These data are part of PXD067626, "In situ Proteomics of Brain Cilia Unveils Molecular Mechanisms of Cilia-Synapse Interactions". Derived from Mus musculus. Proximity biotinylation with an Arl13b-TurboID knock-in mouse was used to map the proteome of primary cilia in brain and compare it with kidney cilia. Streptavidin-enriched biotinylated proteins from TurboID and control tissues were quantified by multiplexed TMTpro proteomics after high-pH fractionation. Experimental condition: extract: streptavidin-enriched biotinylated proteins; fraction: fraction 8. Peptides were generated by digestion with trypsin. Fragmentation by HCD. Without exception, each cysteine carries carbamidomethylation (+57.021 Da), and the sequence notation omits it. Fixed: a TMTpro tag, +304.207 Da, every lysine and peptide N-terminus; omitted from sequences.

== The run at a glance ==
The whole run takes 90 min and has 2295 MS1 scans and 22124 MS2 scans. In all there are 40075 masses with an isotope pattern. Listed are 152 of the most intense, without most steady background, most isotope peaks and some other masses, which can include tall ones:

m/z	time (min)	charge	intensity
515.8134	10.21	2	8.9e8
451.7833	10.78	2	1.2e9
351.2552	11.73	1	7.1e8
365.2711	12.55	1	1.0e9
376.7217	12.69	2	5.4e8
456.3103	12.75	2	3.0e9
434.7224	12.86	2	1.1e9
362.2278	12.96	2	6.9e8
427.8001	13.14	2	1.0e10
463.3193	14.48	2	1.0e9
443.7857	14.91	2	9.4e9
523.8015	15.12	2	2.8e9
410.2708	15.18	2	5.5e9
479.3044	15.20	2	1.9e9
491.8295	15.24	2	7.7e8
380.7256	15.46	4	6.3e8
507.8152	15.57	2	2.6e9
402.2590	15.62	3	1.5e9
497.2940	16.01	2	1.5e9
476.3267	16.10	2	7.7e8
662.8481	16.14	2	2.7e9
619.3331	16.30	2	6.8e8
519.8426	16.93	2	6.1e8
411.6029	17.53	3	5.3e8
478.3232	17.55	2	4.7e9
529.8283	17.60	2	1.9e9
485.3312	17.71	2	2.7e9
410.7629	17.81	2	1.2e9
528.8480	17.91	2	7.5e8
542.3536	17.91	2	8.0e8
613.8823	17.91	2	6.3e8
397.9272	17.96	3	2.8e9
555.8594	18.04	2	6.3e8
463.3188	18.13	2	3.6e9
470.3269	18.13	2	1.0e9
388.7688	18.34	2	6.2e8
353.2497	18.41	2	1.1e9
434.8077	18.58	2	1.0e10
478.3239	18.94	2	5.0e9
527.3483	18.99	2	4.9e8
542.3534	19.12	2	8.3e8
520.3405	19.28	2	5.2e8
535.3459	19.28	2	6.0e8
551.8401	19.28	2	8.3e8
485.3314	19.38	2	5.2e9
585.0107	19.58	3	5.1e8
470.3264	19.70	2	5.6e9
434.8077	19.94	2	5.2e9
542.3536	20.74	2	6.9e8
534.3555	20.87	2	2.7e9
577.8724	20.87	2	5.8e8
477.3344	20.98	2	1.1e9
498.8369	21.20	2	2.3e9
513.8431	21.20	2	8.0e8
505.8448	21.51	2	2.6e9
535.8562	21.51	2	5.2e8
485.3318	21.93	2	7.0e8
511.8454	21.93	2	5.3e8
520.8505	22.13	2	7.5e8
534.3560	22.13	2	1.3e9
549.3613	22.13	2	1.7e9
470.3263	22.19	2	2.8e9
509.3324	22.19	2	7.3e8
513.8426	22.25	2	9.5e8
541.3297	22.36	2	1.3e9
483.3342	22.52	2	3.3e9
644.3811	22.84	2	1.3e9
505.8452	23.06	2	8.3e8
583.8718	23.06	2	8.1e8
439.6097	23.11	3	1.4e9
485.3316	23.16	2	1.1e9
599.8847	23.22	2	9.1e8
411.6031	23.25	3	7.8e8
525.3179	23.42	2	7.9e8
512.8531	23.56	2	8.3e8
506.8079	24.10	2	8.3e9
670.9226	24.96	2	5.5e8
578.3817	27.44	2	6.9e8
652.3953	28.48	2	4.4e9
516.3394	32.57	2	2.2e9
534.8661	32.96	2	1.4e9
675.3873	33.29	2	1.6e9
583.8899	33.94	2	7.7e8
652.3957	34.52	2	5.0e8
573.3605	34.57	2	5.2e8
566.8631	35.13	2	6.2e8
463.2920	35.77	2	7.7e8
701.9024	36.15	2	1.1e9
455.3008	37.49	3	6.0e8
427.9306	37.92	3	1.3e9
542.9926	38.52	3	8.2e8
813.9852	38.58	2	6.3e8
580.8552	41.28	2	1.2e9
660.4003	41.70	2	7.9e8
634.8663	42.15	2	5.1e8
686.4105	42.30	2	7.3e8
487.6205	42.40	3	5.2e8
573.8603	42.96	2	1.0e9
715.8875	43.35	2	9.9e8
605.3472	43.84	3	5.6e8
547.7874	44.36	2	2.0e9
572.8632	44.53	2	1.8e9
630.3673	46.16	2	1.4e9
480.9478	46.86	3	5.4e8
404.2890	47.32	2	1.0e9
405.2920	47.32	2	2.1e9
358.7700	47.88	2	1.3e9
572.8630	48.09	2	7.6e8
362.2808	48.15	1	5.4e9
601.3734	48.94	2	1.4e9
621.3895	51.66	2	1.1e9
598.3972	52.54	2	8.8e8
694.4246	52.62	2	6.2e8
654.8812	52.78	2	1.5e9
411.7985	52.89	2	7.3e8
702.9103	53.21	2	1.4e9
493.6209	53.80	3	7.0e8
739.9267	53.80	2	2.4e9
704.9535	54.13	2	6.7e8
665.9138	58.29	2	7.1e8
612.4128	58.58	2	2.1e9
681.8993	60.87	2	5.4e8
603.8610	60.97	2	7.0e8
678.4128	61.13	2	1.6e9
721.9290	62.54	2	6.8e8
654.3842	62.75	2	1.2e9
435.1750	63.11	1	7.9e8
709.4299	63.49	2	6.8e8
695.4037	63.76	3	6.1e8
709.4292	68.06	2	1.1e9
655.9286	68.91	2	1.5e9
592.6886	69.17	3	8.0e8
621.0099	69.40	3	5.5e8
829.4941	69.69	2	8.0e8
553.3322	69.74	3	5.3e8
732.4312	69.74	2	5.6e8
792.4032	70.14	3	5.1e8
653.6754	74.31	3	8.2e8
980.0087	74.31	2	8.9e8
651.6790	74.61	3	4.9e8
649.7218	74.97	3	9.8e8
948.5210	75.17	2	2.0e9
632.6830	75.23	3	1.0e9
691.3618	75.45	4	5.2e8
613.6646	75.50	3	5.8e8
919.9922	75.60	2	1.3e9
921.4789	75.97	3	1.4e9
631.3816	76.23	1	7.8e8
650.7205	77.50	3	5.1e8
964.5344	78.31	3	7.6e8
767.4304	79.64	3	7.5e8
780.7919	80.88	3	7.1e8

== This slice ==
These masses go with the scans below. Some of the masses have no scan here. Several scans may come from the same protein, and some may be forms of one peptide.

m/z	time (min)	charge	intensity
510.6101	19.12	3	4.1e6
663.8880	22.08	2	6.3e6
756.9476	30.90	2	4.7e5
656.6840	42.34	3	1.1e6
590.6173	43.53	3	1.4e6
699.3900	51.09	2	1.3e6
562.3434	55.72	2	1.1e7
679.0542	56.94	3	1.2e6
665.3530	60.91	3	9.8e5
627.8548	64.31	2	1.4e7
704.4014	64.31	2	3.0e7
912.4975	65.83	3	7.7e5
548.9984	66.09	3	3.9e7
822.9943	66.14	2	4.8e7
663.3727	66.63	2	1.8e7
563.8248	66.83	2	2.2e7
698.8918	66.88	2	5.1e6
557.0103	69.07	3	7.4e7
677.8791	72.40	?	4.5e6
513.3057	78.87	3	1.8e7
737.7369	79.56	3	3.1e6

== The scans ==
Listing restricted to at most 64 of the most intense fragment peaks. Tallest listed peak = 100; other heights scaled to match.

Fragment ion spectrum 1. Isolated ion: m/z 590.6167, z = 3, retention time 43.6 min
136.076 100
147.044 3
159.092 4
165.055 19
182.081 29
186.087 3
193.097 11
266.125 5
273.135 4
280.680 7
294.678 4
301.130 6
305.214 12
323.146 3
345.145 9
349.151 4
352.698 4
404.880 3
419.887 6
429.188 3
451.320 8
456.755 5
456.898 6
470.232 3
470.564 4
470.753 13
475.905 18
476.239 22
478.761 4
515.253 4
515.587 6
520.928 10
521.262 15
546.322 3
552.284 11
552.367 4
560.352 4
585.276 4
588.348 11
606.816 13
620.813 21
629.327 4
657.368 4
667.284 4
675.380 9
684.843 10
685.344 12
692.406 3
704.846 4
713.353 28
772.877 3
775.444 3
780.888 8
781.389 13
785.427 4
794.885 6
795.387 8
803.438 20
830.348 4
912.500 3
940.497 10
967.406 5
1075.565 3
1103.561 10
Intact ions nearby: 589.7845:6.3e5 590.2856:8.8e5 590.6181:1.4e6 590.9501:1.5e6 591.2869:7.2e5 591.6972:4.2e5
Ions assigned:
182.081  y1 +Y
345.145  y2 +Y
667.284  y5 +HQG
830.348  y6 +Y
967.406  y7 +H
588.348  b2 +PW
675.380  b3 +S
803.438  b4 +Q
940.497  b5 +H
470.753  b5^2+
1103.561  b6 +Y
552.284  b6^2+
620.813  b7^2+ +H
684.843  b8^2+ +Q
713.353  b9^2+ +G
794.885  b10^2+ +Y
657.368  b3-18
785.427  b4-18
704.846  b9-17^2+
560.352  a2
775.444  a4
912.500  a5
1075.565  a6
186.087  internal QG
266.125  internal QH
273.135  internal HY-28
301.130  internal HY
323.146  internal HQG
349.151  internal QGY
429.188  internal QHY
136.076  imm. Y
159.092  imm. W
305.214  cleaved tag
685.344  b8^2+ 13C
795.387  b10^2+ 13C
Shortlist:
1. PWSQHYHQGYY [very high, 99%]
Source protein: Heterogeneous nuclear ribonucleoprotein U (Hnrnpu, Q8VEK3)

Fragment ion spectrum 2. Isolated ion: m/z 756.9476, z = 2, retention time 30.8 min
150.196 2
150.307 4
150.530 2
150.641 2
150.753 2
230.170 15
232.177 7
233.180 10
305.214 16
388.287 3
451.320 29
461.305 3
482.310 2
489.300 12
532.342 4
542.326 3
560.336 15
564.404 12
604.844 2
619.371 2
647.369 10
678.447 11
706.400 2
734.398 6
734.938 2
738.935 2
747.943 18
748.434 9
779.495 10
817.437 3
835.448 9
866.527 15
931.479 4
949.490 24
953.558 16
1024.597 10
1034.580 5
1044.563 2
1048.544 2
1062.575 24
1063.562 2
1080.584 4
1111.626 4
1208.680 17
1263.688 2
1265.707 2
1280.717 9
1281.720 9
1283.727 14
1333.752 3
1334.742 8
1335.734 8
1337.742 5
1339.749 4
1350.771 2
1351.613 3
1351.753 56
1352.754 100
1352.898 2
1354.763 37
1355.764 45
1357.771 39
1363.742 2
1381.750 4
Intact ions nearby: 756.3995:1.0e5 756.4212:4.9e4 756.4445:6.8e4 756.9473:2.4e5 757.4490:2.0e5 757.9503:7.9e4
Ions assigned:
451.320  y1 +K
564.404  y2 +L
678.447  y3 +N
779.495  y4 +T
866.527  y5 +S
647.369  b3 +LDN
734.398  b4 +S
835.448  b5 +T
949.490  b6 +N
1062.575  b7 +L
817.437  b5-18
931.479  b6-18
1044.563  b7-18
619.371  a3
1034.580  a7
747.943  prec-18^2+
748.434  prec-17^2+
305.214  cleaved tag
Shortlist:
1. LDNSTNLK [high, 95%]
Source protein: Tectonin beta-propeller repeat-containing protein 1 (Tecpr1, Q80VP0)

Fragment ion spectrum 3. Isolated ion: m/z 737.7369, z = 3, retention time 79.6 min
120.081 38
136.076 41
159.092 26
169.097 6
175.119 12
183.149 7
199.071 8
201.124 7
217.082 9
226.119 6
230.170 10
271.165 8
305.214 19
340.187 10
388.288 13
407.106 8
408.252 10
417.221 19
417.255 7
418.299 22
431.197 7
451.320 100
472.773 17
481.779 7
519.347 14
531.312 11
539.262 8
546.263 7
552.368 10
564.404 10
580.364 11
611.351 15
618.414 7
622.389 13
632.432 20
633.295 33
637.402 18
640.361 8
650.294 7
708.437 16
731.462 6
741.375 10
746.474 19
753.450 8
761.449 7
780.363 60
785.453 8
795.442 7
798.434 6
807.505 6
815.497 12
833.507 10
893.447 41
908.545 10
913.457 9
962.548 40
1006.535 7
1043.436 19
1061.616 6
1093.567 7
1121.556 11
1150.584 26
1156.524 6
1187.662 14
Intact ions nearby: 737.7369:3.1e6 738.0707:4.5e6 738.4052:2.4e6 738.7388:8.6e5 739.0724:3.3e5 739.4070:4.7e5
Ions assigned:
175.119  y1 +R
417.221  y5
546.263  y6 +E
633.295  y7 +S
780.363  y8 +F
893.447  y9 +L
1006.535  y10 +L
1093.567  y11 +S
1150.584  y12 +G
418.299  b1 +L
519.347  b2 +T
632.432  b3 +L
746.474  b4 +N
833.507  b5 +S
962.548  b6 +E
1061.616  b7 +V
815.497  b5-18
1187.662  b9-18
199.071  internal SE-18
201.124  internal SL
217.082  internal SE
120.081  imm. F
305.214  cleaved tag
Shortlist:
1. LTLNSEVGSLLFSEGGAGR [very high, 99%]
Source protein: Neurexin-2 (Nrxn2, E9Q7X7)

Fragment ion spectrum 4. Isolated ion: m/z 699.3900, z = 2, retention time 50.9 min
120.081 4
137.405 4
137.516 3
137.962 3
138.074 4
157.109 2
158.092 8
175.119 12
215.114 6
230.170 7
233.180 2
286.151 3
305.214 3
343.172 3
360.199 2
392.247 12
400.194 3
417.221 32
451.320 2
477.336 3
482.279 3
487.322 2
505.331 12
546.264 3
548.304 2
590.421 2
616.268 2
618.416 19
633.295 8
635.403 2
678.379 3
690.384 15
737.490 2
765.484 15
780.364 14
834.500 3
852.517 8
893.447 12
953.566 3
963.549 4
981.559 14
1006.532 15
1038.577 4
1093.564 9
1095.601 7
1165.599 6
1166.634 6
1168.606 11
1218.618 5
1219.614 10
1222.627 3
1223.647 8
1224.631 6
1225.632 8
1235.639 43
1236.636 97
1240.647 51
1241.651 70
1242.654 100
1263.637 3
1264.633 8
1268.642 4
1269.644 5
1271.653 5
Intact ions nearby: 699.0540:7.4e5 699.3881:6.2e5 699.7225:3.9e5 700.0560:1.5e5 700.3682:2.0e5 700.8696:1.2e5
Relative to scan 3, this peptide measures about 813.42 Da lighter. The peaks in common include that scan's y1, y5, y6, y7, y8, y9 and y10.
Ions assigned:
175.119  y1 +R
360.199  y4 +GAG
417.221  y5 +G
546.264  y6 +E
633.295  y7 +S
780.364  y8 +F
893.447  y9 +L
1006.532  y10 +L
392.247  b1 +S
505.331  b2 +L
618.416  b3 +L
765.484  b4 +F
852.517  b5 +S
981.559  b6 +E
1038.577  b7 +G
1095.601  b8 +G
1166.634  b9 +A
157.109  y1-18
158.092  y1-17
215.114  y2-17
286.151  y3-17
343.172  y4-17
400.194  y5-17
616.268  y7-17
487.322  b2-18
834.500  b5-18
963.549  b6-18
477.336  a2
590.421  a3
737.490  a4
953.566  a6
690.384  prec-18^2+
120.081  imm. F
305.214  cleaved tag
Shortlist:
1. SLLFSEGGAGR [very high, 99%]
Source protein: Neurexin-2 (Nrxn2, E9Q7X7)

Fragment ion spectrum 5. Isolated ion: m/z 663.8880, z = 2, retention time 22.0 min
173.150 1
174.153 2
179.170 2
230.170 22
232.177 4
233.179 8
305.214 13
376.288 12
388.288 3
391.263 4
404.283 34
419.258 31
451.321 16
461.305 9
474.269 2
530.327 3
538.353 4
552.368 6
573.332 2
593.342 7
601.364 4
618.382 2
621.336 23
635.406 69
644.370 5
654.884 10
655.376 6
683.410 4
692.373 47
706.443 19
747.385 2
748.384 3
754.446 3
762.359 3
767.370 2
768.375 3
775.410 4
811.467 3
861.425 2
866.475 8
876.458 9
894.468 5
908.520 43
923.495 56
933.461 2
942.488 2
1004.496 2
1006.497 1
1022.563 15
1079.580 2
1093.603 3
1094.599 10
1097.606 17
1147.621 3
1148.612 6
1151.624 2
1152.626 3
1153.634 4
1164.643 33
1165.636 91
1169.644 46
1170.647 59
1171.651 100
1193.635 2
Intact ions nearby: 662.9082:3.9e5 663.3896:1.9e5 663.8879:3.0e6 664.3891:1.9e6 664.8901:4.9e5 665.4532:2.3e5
Ions assigned:
451.321  y1 +K
538.353  y2 +S
635.406  y3 +P
706.443  y4 +A
866.475  y5 +C
923.495  y6 +G
404.283  b1 +V
461.305  b2 +G
621.336  b3 +C
692.373  b4 +A
876.458  b6 +PS
618.382  y3-17
376.288  a1
593.342  a3
654.884  prec-18^2+
655.376  prec-17^2+
305.214  cleaved tag
Shortlist:
1. VGCAPSK [very high, 99%]
Source protein: Neurexin-2 (Nrxn2, E9Q7X7)

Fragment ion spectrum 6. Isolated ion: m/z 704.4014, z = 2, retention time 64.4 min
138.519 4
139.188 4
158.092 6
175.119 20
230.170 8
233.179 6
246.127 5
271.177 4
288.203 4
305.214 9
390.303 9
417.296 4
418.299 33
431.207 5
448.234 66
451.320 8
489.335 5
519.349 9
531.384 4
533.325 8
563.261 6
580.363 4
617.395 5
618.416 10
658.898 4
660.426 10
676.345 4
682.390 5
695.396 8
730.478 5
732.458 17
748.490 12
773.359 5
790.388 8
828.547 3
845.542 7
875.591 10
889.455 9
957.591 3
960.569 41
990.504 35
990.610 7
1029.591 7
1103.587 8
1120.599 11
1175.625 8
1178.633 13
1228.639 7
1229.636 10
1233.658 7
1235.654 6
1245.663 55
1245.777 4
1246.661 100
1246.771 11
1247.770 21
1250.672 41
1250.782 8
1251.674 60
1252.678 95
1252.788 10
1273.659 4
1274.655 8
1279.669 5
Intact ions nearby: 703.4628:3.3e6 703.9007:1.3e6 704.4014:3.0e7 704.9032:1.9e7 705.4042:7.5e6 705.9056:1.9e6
Ions assigned:
175.119  y1 +R
288.203  y2 +I
448.234  y3 +C
563.261  y4 +D
676.345  y5 +L
790.388  y6 +N
889.455  y7 +V
990.504  y8 +T
418.299  b1 +L
519.349  b2 +T
618.416  b3 +V
732.458  b4 +N
845.542  b5 +L
960.569  b6 +D
1120.599  b7 +C
158.092  y1-17
271.177  y2-17
431.207  y3-17
773.359  y6-17
390.303  a1
695.396  prec-18^2+
305.214  cleaved tag
Shortlist:
1. LTVNLDCIR [low, 50%]
2. LTVNLDCLR [low, 50%]
Leucine and isoleucine cannot be told apart here.
Source protein: Neurexin-2 (Nrxn2, E9Q7X7) (or a close relative)

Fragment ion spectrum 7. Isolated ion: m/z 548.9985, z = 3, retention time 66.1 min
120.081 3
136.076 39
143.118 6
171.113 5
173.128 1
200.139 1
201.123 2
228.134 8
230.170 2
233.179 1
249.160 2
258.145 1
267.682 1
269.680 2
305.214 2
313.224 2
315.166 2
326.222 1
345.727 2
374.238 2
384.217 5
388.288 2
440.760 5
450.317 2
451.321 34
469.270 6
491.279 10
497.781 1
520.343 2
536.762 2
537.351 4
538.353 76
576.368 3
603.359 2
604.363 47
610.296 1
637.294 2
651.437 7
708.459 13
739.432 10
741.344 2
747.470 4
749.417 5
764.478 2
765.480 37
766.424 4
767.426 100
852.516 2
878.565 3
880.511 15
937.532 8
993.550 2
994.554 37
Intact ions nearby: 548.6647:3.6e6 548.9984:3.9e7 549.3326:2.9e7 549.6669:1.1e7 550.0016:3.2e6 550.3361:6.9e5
Ions assigned:
451.321  y1 +K
538.353  y2 +S
269.680  y2^2+
651.437  y3 +L
326.222  y3^2+
708.459  y4 +G
765.480  y5 +G
878.565  y6 +I
491.279  b2 +GE
604.363  b3 +L
767.426  b4 +Y
880.511  b5 +I
937.532  b6 +G
994.554  b7 +G
520.343  y2-18
345.727  y4-18^2+
747.470  y5-18
374.238  y5-18^2+
749.417  b4-18
576.368  a3
739.432  a4
852.516  a5
143.118  internal IG-28
171.113  internal IG
173.128  internal LS-28
201.123  internal LS
228.134  internal IGG
258.145  internal GLS
315.166  internal GGLS
136.076  imm. Y
305.214  cleaved tag
Shortlist:
1. GELYIGGLSK [very high, 99%]
Source protein: Neurexin-2 (Nrxn2, E9Q7X7)

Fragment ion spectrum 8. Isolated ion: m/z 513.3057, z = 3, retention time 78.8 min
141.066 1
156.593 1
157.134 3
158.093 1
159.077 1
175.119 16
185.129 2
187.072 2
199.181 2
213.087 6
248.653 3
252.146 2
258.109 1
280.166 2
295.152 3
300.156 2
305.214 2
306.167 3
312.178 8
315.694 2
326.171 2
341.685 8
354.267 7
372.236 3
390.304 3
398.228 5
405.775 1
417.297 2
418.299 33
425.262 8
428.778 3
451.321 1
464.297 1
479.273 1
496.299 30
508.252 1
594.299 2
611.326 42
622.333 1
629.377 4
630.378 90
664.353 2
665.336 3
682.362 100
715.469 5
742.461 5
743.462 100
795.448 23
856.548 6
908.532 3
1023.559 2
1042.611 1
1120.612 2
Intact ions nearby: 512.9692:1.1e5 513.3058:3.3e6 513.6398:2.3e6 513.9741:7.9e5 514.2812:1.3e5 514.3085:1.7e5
Ions assigned:
175.119  y1 +R
312.178  y2 +H
156.593  y2^2+
425.262  y3 +L
496.299  y4 +A
248.653  y4^2+
611.326  y5 +D
306.167  y5^2+
682.362  y6 +A
341.685  y6^2+
795.448  y7 +I
398.228  y7^2+
908.532  y8 +L
1023.559  y9 +D
1120.612  y10 +P
418.299  b1 +L
630.378  b3 +PD
743.462  b4 +L
856.548  b5 +I
1042.611  b7 +AD
158.093  y1-17
295.152  y2-17
479.273  y4-17
594.299  y5-17
664.353  y6-18
665.336  y6-17
390.304  a1
715.469  a4
157.134  internal IA-28
159.077  internal AD-28
185.129  internal IA
187.072  internal AD
213.087  internal PD
258.109  internal ADA
300.156  internal IAD
326.171  internal PDL
305.214  cleaved tag
Shortlist:
1. LPDLIADALHR [very high, 99%]
Source protein: Neurexin-2 (Nrxn2, E9Q7X7)

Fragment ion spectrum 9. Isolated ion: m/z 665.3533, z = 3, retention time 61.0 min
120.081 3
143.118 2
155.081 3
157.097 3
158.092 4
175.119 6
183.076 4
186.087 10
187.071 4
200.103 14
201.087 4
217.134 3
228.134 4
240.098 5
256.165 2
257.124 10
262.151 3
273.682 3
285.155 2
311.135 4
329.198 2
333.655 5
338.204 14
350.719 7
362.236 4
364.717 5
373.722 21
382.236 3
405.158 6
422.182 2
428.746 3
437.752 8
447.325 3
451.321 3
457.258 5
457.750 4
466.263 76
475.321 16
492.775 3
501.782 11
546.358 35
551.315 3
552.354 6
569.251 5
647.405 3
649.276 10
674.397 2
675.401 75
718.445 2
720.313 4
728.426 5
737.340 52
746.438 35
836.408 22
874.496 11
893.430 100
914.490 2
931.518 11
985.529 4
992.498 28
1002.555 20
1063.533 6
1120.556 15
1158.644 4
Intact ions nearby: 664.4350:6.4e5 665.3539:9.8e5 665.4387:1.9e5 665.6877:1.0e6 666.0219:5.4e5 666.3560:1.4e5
Ions assigned:
175.119  y1 +R
262.151  y2 +S
422.182  y3 +C
569.251  y4 +F
333.655  y5^2+ +P
737.340  y6 +A
836.408  y7 +V
893.430  y8 +G
992.498  y9 +V
1063.533  y10 +A
1120.556  y11 +G
362.236  b1 +G
475.321  b2 +L
546.358  b3 +A
675.401  b4 +E
746.438  b5 +A
874.496  b6 +Q
931.518  b7 +G
1002.555  b8 +A
1158.644  b10 +VG
158.092  y1-17
405.158  y3-17
649.276  y5-17
720.313  y6-17
728.426  b5-18
914.490  b7-17
985.529  b8-17
447.325  a2
647.405  a4
718.445  a5
157.097  internal VG
183.076  internal AE-18
186.087  internal QG
200.103  internal AQ
201.087  internal AE
228.134  internal GAV
256.165  internal VGV
257.124  internal AQG
285.155  internal GAVG
120.081  imm. F
Shortlist:
1. GLAEAQGAVGVAPFCSR [very high, 99%]
Source protein: Neurexin-2 (Nrxn2, E9Q7X7)

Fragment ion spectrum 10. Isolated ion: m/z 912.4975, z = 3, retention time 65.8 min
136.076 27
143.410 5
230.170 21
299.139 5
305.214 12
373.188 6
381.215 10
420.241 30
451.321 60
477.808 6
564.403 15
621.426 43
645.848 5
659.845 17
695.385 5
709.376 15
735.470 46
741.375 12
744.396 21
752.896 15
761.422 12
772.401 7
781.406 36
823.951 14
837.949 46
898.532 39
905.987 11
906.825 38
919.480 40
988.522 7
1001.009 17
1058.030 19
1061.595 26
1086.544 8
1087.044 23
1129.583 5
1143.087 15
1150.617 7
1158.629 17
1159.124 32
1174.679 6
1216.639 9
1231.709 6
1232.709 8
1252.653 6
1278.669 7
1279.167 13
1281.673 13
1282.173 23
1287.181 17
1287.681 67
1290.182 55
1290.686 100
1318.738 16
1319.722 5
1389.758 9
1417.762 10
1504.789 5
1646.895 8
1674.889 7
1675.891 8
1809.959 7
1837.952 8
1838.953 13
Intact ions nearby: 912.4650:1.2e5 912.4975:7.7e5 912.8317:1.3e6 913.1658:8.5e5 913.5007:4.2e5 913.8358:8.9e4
Ions assigned:
451.321  y1 +K
564.403  y2 +L
621.426  y3 +G
735.470  y4 +N
898.532  y5 +Y
1061.595  y6 +Y
1174.679  y7 +L
1231.709  y8 +G
1318.738  y9 +S
1158.629  y18^2+
420.241  b1 +D
761.422  b4 +QGR
381.215  b4^2+
659.845  b9^2+
1417.762  b10 +V
709.376  b10^2+
1504.789  b11 +S
752.896  b11^2+
781.406  b12^2+ +G
1674.889  b13 +L
837.949  b13^2+
1837.952  b14 +Y
919.480  b14^2+
1001.009  b15^2+ +Y
1058.030  b16^2+ +N
1086.544  b17^2+ +G
1143.087  b18^2+ +L
744.396  b4-17
988.522  b6-17
772.401  b12-18^2+
1389.758  a10
1646.895  a13
1809.959  a14
906.825  prec-17^3+
373.188  internal PFQ
136.076  imm. Y
305.214  cleaved tag
1159.124  y18^2+ 13C
1232.709  y8 13C
1675.891  b13 13C
1838.953  b14 13C
Shortlist:
1. DQGRPFQGQVSGLYYNGLK [very high, 99%]
Source protein: Neurexin-2 (Nrxn2, E9Q7X7)

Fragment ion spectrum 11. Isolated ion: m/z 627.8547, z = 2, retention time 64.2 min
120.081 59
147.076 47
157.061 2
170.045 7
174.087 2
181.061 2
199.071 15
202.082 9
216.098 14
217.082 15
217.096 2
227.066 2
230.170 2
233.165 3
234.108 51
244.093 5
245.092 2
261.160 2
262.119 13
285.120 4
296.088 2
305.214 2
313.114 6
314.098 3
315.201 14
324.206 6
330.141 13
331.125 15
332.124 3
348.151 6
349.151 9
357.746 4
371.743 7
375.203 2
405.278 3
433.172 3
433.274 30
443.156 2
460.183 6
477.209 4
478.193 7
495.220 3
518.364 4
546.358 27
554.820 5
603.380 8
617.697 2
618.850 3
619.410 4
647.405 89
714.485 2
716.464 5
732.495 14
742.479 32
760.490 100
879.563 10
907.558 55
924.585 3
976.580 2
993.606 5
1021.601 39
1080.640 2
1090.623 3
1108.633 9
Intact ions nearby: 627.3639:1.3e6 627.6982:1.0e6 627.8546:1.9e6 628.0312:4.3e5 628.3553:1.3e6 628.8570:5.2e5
Ions assigned:
147.076  y1 +Q
234.108  y2 +S
348.151  y3 +N
495.220  y4 +F
433.274  b1 +Q
546.358  b2 +L
647.405  b3 +T
760.490  b4 +I
907.558  b5 +F
1021.601  b6 +N
1108.633  b7 +S
216.098  y2-18
217.082  y2-17
330.141  y3-18
331.125  y3-17
477.209  y4-18
478.193  y4-17
742.479  b4-18
1090.623  b7-18
405.278  a1
518.364  a2
619.410  a3
732.495  a4
879.563  a5
993.606  a6
1080.640  a7
618.850  prec-18^2+
174.087  internal NS-28
202.082  internal NS
233.165  internal IF-28
261.160  internal IF
262.119  internal FN
349.151  internal FNS
375.203  internal IFN
120.081  imm. F
305.214  cleaved tag
Shortlist:
1. QLTIFNSQ [very high, 99%]
Source protein: Neurexin-2 (Nrxn2, E9Q7X7) (or a close relative)

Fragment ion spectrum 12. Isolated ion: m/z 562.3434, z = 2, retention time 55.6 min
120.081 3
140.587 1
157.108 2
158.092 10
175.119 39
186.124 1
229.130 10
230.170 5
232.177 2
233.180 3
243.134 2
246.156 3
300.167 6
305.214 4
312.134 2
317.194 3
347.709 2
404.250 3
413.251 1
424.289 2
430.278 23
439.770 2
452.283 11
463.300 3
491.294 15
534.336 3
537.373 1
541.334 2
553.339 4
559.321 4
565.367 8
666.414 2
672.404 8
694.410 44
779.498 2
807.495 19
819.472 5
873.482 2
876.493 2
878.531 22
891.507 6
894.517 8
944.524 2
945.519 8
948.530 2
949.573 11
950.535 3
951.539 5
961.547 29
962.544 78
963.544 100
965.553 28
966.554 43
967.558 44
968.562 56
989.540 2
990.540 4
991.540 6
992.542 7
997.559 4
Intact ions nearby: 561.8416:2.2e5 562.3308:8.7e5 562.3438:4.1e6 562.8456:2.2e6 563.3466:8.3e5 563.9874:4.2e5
Ions assigned:
175.119  y1 +R
246.156  y2 +A
317.194  y3 +A
430.278  y4 +I
559.321  y5 +E
672.404  y6 +I
452.283  b1 +F
565.367  b2 +I
694.410  b3 +E
807.495  b4 +I
878.531  b5 +A
949.573  b6 +A
157.108  y1-18
158.092  y1-17
229.130  y2-17
300.167  y3-17
413.251  y4-17
424.289  a1
537.373  a2
666.414  a3
779.498  a4
553.339  prec-18^2+
120.081  imm. F
305.214  cleaved tag
Shortlist:
1. FIEIAAR [very high, 99%]
Source protein: Heterogeneous nuclear ribonucleoprotein U (Hnrnpu, Q8VEK3)

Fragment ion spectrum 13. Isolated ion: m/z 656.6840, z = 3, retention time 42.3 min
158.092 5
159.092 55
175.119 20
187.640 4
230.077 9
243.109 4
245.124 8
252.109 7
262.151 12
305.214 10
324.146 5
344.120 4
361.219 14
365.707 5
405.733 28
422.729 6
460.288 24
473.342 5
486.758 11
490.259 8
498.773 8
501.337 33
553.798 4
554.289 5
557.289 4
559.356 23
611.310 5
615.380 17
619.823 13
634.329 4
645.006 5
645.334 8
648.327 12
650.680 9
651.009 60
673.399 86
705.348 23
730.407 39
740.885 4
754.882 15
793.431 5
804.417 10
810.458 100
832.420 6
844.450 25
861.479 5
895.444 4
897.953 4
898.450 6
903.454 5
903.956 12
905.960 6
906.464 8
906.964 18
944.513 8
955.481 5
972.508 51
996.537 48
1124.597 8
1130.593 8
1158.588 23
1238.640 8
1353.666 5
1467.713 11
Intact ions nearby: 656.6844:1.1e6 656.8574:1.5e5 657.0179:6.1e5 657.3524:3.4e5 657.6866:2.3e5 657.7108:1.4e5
Ions assigned:
175.119  y1 +R
262.151  y2 +S
361.219  y3 +V
460.288  y4 +V
559.356  y5 +V
673.399  y6 +N
810.458  y7 +H
405.733  y7^2+
996.537  y8 +W
498.773  y8^2+
1124.597  y9 +Q
1238.640  y10 +N
619.823  y10^2+
1353.666  y11 +D
1467.713  y12 +N
501.337  b2 +PV
615.380  b3 +N
730.407  b4 +D
844.450  b5 +N
972.508  b6 +Q
1158.588  b7 +W
648.327  b8^2+ +H
705.348  b9^2+ +N
754.882  b10^2+ +V
804.417  b11^2+ +V
158.092  y1-17
245.124  y2-17
793.431  y7-17
490.259  y8-17^2+
553.798  y9-18^2+
554.289  y9-17^2+
611.310  y10-17^2+
955.481  b6-17
473.342  a2
944.513  a6
1130.593  a7
650.680  prec-18^3+
651.009  prec-17^3+
230.077  internal ND
243.109  internal NQ
252.109  internal HN
324.146  internal WH
344.120  internal NDN
159.092  imm. W
305.214  cleaved tag
Shortlist:
1. PVNDNQWHNVVVSR [very high, 99%]
Source protein: Neurexin-2 (Nrxn2, E9Q7X7)

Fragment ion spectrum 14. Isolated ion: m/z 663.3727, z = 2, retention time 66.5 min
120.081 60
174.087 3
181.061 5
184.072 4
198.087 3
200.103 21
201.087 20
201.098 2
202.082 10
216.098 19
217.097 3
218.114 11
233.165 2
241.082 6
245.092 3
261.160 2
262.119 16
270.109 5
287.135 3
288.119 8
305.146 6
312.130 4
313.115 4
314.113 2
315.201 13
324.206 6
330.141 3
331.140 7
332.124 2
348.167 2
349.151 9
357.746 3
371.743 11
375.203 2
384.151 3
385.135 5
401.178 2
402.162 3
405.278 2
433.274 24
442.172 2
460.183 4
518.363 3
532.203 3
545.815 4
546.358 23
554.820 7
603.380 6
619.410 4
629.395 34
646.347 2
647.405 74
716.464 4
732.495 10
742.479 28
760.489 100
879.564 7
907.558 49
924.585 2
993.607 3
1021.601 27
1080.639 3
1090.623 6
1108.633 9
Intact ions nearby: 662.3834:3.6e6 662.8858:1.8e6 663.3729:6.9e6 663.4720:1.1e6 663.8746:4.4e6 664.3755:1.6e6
Against scan 11, the neutral mass is about 71.04 Da heavier. Shared peaks include that scan's b1, b2, b3, b4, b5, b6 and b7. Shifted by that mass: that scan's y1 to 218.114 (y2 here), y2 to 305.146 (y3 here).
Ions assigned:
218.114  y2 +QA
305.146  y3 +S
433.274  b1 +Q
546.358  b2 +L
647.405  b3 +T
760.489  b4 +I
907.558  b5 +F
1021.601  b6 +N
1108.633  b7 +S
200.103  y2-18
201.087  y2-17
287.135  y3-18
288.119  y3-17
401.178  y4-18
402.162  y4-17
629.395  b3-18
742.479  b4-18
1090.623  b7-18
405.278  a1
518.363  a2
619.410  a3
732.495  a4
879.564  a5
993.607  a6
1080.639  a7
174.087  internal NS-28
184.072  internal NS-18
198.087  internal SQ-18
202.082  internal NS
216.098  internal SQ
233.165  internal IF-28
261.160  internal IF
262.119  internal FN
312.130  internal NSQ-18
330.141  internal NSQ
331.140  internal FNS-18
349.151  internal FNS
375.203  internal IFN
120.081  imm. F
Shortlist:
1. QLTIFNSQA [very high, 99%]
Source protein: Neurexin-2 (Nrxn2, E9Q7X7) (or a close relative)

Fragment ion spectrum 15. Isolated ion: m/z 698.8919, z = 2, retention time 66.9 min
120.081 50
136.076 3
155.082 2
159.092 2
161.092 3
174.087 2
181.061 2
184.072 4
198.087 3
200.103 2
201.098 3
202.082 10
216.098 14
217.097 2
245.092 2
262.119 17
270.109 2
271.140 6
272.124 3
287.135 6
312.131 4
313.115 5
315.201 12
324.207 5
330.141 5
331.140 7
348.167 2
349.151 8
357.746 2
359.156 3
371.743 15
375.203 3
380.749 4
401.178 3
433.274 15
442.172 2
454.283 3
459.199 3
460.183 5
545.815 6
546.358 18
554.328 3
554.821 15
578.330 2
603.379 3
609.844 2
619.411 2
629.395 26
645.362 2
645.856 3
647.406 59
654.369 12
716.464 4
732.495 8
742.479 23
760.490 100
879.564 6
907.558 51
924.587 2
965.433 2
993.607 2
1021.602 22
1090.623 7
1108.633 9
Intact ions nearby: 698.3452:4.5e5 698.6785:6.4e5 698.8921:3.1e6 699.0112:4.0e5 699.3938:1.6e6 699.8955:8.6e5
Compared with scan 14, this peptide measures about 71.04 Da heavier. Shared peaks include scan 14's b1, b2, b3, b4, b5, b6 and b7.
Ions assigned:
161.092  y2 +AA
433.274  b1 +Q
546.358  b2 +L
647.406  b3 +T
760.490  b4 +I
907.558  b5 +F
1021.602  b6 +N
1108.633  b7 +S
271.140  y3-18
272.124  y3-17
359.156  y4-17
629.395  b3-18
742.479  b4-18
1090.623  b7-18
619.411  a3
732.495  a4
879.564  a5
993.607  a6
174.087  internal NS-28
184.072  internal NS-18
198.087  internal SQ-18
200.103  internal QA
202.082  internal NS
216.098  internal SQ
262.119  internal FN
287.135  internal SQA
312.131  internal NSQ-18
330.141  internal NSQ
331.140  internal FNS-18
349.151  internal FNS
375.203  internal IFN
401.178  internal NSQA
120.081  imm. F
Shortlist:
1. QLTIFNSQAA [very high, 99%]
Source protein: Neurexin-2 (Nrxn2, E9Q7X7)

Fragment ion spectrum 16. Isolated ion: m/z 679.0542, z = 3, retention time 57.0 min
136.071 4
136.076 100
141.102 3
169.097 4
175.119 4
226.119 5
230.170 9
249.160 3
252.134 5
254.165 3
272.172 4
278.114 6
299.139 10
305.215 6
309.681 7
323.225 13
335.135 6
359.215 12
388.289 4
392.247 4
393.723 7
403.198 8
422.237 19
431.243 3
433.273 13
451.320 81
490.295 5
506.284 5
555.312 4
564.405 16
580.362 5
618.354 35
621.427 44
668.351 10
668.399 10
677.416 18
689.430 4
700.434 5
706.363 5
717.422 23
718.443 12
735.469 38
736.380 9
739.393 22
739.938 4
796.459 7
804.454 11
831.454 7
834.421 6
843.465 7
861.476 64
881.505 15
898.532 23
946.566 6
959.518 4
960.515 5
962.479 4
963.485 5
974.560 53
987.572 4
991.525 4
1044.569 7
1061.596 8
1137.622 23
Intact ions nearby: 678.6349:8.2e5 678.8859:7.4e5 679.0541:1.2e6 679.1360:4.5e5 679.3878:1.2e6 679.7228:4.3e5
Against scan 10, this peptide measures about 700.33 Da lighter. Recurring here: scan 10's y1, y2, y3, y4, y5 and y6. Shifted by that mass: scan 10's b10 to 717.422 (b4 here), b11 to 804.454 (b5 here), b13 to 974.560 (b7 here), b14 to 1137.622 (b8 here).
Ions assigned:
451.320  y1 +K
564.405  y2 +L
621.427  y3 +G
735.469  y4 +N
898.532  y5 +Y
1061.596  y6 +Y
433.273  b1 +Q
490.295  b2 +G
618.354  b3 +Q
717.422  b4 +V
804.454  b5 +S
861.476  b6 +G
974.560  b7 +L
1137.622  b8 +Y
718.443  y4-17
881.505  y5-17
1044.569  y6-17
843.465  b6-18
689.430  a4
946.566  a7
278.114  internal YN
335.135  internal YNG
136.076  imm. Y
305.215  cleaved tag
Shortlist:
1. QGQVSGLYYNGLK [very high, 99%]
Source protein: Neurexin-2 (Nrxn2, E9Q7X7)

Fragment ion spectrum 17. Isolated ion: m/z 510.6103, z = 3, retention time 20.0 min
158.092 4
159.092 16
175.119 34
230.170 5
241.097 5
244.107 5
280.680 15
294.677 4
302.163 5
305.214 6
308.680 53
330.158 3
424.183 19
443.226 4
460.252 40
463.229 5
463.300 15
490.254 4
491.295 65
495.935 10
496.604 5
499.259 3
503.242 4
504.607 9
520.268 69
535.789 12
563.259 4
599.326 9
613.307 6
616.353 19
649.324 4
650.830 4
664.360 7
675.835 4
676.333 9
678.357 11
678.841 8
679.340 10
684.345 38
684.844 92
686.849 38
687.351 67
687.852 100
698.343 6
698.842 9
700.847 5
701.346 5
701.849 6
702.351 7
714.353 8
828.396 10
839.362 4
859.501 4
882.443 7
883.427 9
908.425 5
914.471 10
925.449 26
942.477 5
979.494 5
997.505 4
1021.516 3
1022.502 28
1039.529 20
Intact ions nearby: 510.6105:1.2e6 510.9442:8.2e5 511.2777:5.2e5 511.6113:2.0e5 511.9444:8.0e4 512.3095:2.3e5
Ions assigned:
175.119  y1 +R
460.252  y4 +PST
616.353  y5 +R
308.680  y5^2+
942.477  y8 +PND
1039.529  y9 +P
520.268  y9^2+
491.295  b1 +W
914.471  b5
535.789  b6^2+ +R
678.357  b9^2+ +PST
158.092  y1-17
443.226  y4-17
599.326  y5-17
714.353  y6-17
828.396  y7-17
925.449  y8-17
463.229  y8-17^2+
1021.516  y9-18
1022.502  y9-17
463.300  a1
504.607  prec-18^3+
424.183  internal PPND
159.092  imm. W
305.214  cleaved tag
Shortlist:
1. WPPNDRPSTR [very high, 99%]
Source protein: Neurexin-2 (Nrxn2, E9Q7X7) (or a close relative)

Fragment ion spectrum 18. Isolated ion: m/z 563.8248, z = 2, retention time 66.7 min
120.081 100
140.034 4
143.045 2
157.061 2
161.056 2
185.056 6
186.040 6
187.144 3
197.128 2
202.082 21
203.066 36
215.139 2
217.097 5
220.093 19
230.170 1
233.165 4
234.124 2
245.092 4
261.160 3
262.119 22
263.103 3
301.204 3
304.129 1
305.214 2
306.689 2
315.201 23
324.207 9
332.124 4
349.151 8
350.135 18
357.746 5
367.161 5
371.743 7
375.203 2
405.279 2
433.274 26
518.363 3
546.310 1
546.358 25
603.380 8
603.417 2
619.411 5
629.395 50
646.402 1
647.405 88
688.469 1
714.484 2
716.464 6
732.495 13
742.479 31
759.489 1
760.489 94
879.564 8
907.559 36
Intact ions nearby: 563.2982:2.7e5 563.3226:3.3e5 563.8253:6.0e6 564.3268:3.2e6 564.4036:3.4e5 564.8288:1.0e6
Against scan 11, this peptide measures about 128.06 Da lighter. Recurring here: that scan's b1, b2, b3, b4 and b5. Moved by the same mass: that scan's y3 to 220.093 (y2 here), y4 to 367.161 (y3 here).
Ions assigned:
220.093  y2 +NS
367.161  y3 +F
433.274  b1 +Q
546.358  b2 +L
647.405  b3 +T
760.489  b4 +I
907.559  b5 +F
202.082  y2-18
203.066  y2-17
349.151  y3-18
350.135  y3-17
629.395  b3-18
742.479  b4-18
405.279  a1
518.363  a2
619.411  a3
732.495  a4
879.564  a5
187.144  internal LT-28
197.128  internal LT-18
215.139  internal LT
233.165  internal IF-28
234.124  internal FN-28
261.160  internal IF
262.119  internal FN
375.203  internal IFN
120.081  imm. F
305.214  cleaved tag
Shortlist:
1. QLTIFNS [high, 95%]
Source protein: Neurexin-2 (Nrxn2, E9Q7X7) (or a close relative)

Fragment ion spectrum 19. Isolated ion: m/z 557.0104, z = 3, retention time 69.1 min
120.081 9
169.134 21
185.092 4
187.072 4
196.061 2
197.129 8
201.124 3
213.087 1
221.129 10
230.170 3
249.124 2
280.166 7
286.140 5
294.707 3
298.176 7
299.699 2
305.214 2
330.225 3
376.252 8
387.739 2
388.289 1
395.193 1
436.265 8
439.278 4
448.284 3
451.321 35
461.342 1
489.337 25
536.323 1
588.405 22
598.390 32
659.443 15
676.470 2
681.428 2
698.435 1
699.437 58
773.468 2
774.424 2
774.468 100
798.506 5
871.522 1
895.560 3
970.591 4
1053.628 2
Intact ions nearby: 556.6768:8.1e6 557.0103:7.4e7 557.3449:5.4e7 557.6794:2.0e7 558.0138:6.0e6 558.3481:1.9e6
Ions assigned:
451.321  y1 +K
598.390  y2 +F
299.699  y2^2+
699.437  y3 +T
798.506  y4 +V
895.560  y5 +P
448.284  y5^2+
376.252  b1 +A
489.337  b2 +I
588.405  b3 +V
659.443  b4 +A
774.468  b5 +D
871.522  b6 +P
970.591  b7 +V
681.428  y3-18
439.278  y5-18^2+
1053.628  b8-18
461.342  a2
169.134  internal PV-28
185.092  internal DP-28
187.072  internal AD
197.129  internal PV
201.124  internal VT
213.087  internal DP
221.129  internal TF-28
249.124  internal TF
280.166  internal PVT-18
286.140  internal VAD
298.176  internal PVT
120.081  imm. F
305.214  cleaved tag
Shortlist:
1. AIVADPVTFK [very high, 99%]
Source protein: Neurexin-2 (Nrxn2, E9Q7X7)

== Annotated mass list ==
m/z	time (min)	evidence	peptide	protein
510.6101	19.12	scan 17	WPPNDRPSTR	Nrxn2 (or a close relative)
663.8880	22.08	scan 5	VGCAPSK	Nrxn2
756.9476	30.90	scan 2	LDNSTNLK	Tecpr1
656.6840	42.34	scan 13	PVNDNQWHNVVVSR	Nrxn2
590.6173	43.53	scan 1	PWSQHYHQGYY	Hnrnpu
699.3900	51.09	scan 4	SLLFSEGGAGR	Nrxn2
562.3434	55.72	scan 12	FIEIAAR	Hnrnpu
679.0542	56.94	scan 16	QGQVSGLYYNGLK	Nrxn2
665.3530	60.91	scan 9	GLAEAQGAVGVAPFCSR	Nrxn2
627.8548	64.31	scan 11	QLTIFNSQ	Nrxn2 (or a close relative)
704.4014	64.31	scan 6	LTVNLDCIR (I or L uncertain)	Nrxn2 (or a close relative)
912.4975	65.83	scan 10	DQGRPFQGQVSGLYYNGLK	Nrxn2
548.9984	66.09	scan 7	GELYIGGLSK	Nrxn2
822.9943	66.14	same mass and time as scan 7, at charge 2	GELYIGGLSK	Nrxn2
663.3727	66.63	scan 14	QLTIFNSQA	Nrxn2 (or a close relative)
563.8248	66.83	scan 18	QLTIFNS	Nrxn2 (or a close relative)
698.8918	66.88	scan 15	QLTIFNSQAA	Nrxn2
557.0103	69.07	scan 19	AIVADPVTFK	Nrxn2
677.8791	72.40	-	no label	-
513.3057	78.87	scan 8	LPDLIADALHR	Nrxn2
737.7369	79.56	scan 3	LTLNSEVGSLLFSEGGAGR	Nrxn2

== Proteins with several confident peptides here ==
- Scans 1 and 12: 2 peptides of Heterogeneous nuclear ribonucleoprotein U (Hnrnpu, Q8VEK3). These scans cover residues 542-548 and 790-800 of its 800 residues.
- Scans 3, 4, 5, 6, 7, 8, 9, 10, 11, 13, 14, 15, 16, 17, 18 and 19: 16 peptides of Neurexin-2 (Nrxn2, E9Q7X7). These scans cover residues 254-272, 672-688, 792-807, 914-923, 995-1008, 1037-1046, 1075-1085, 1152-1161, 1285-1294 and 1301-1319 of its 1710 residues. 5 of the peptides could also come from a close relative.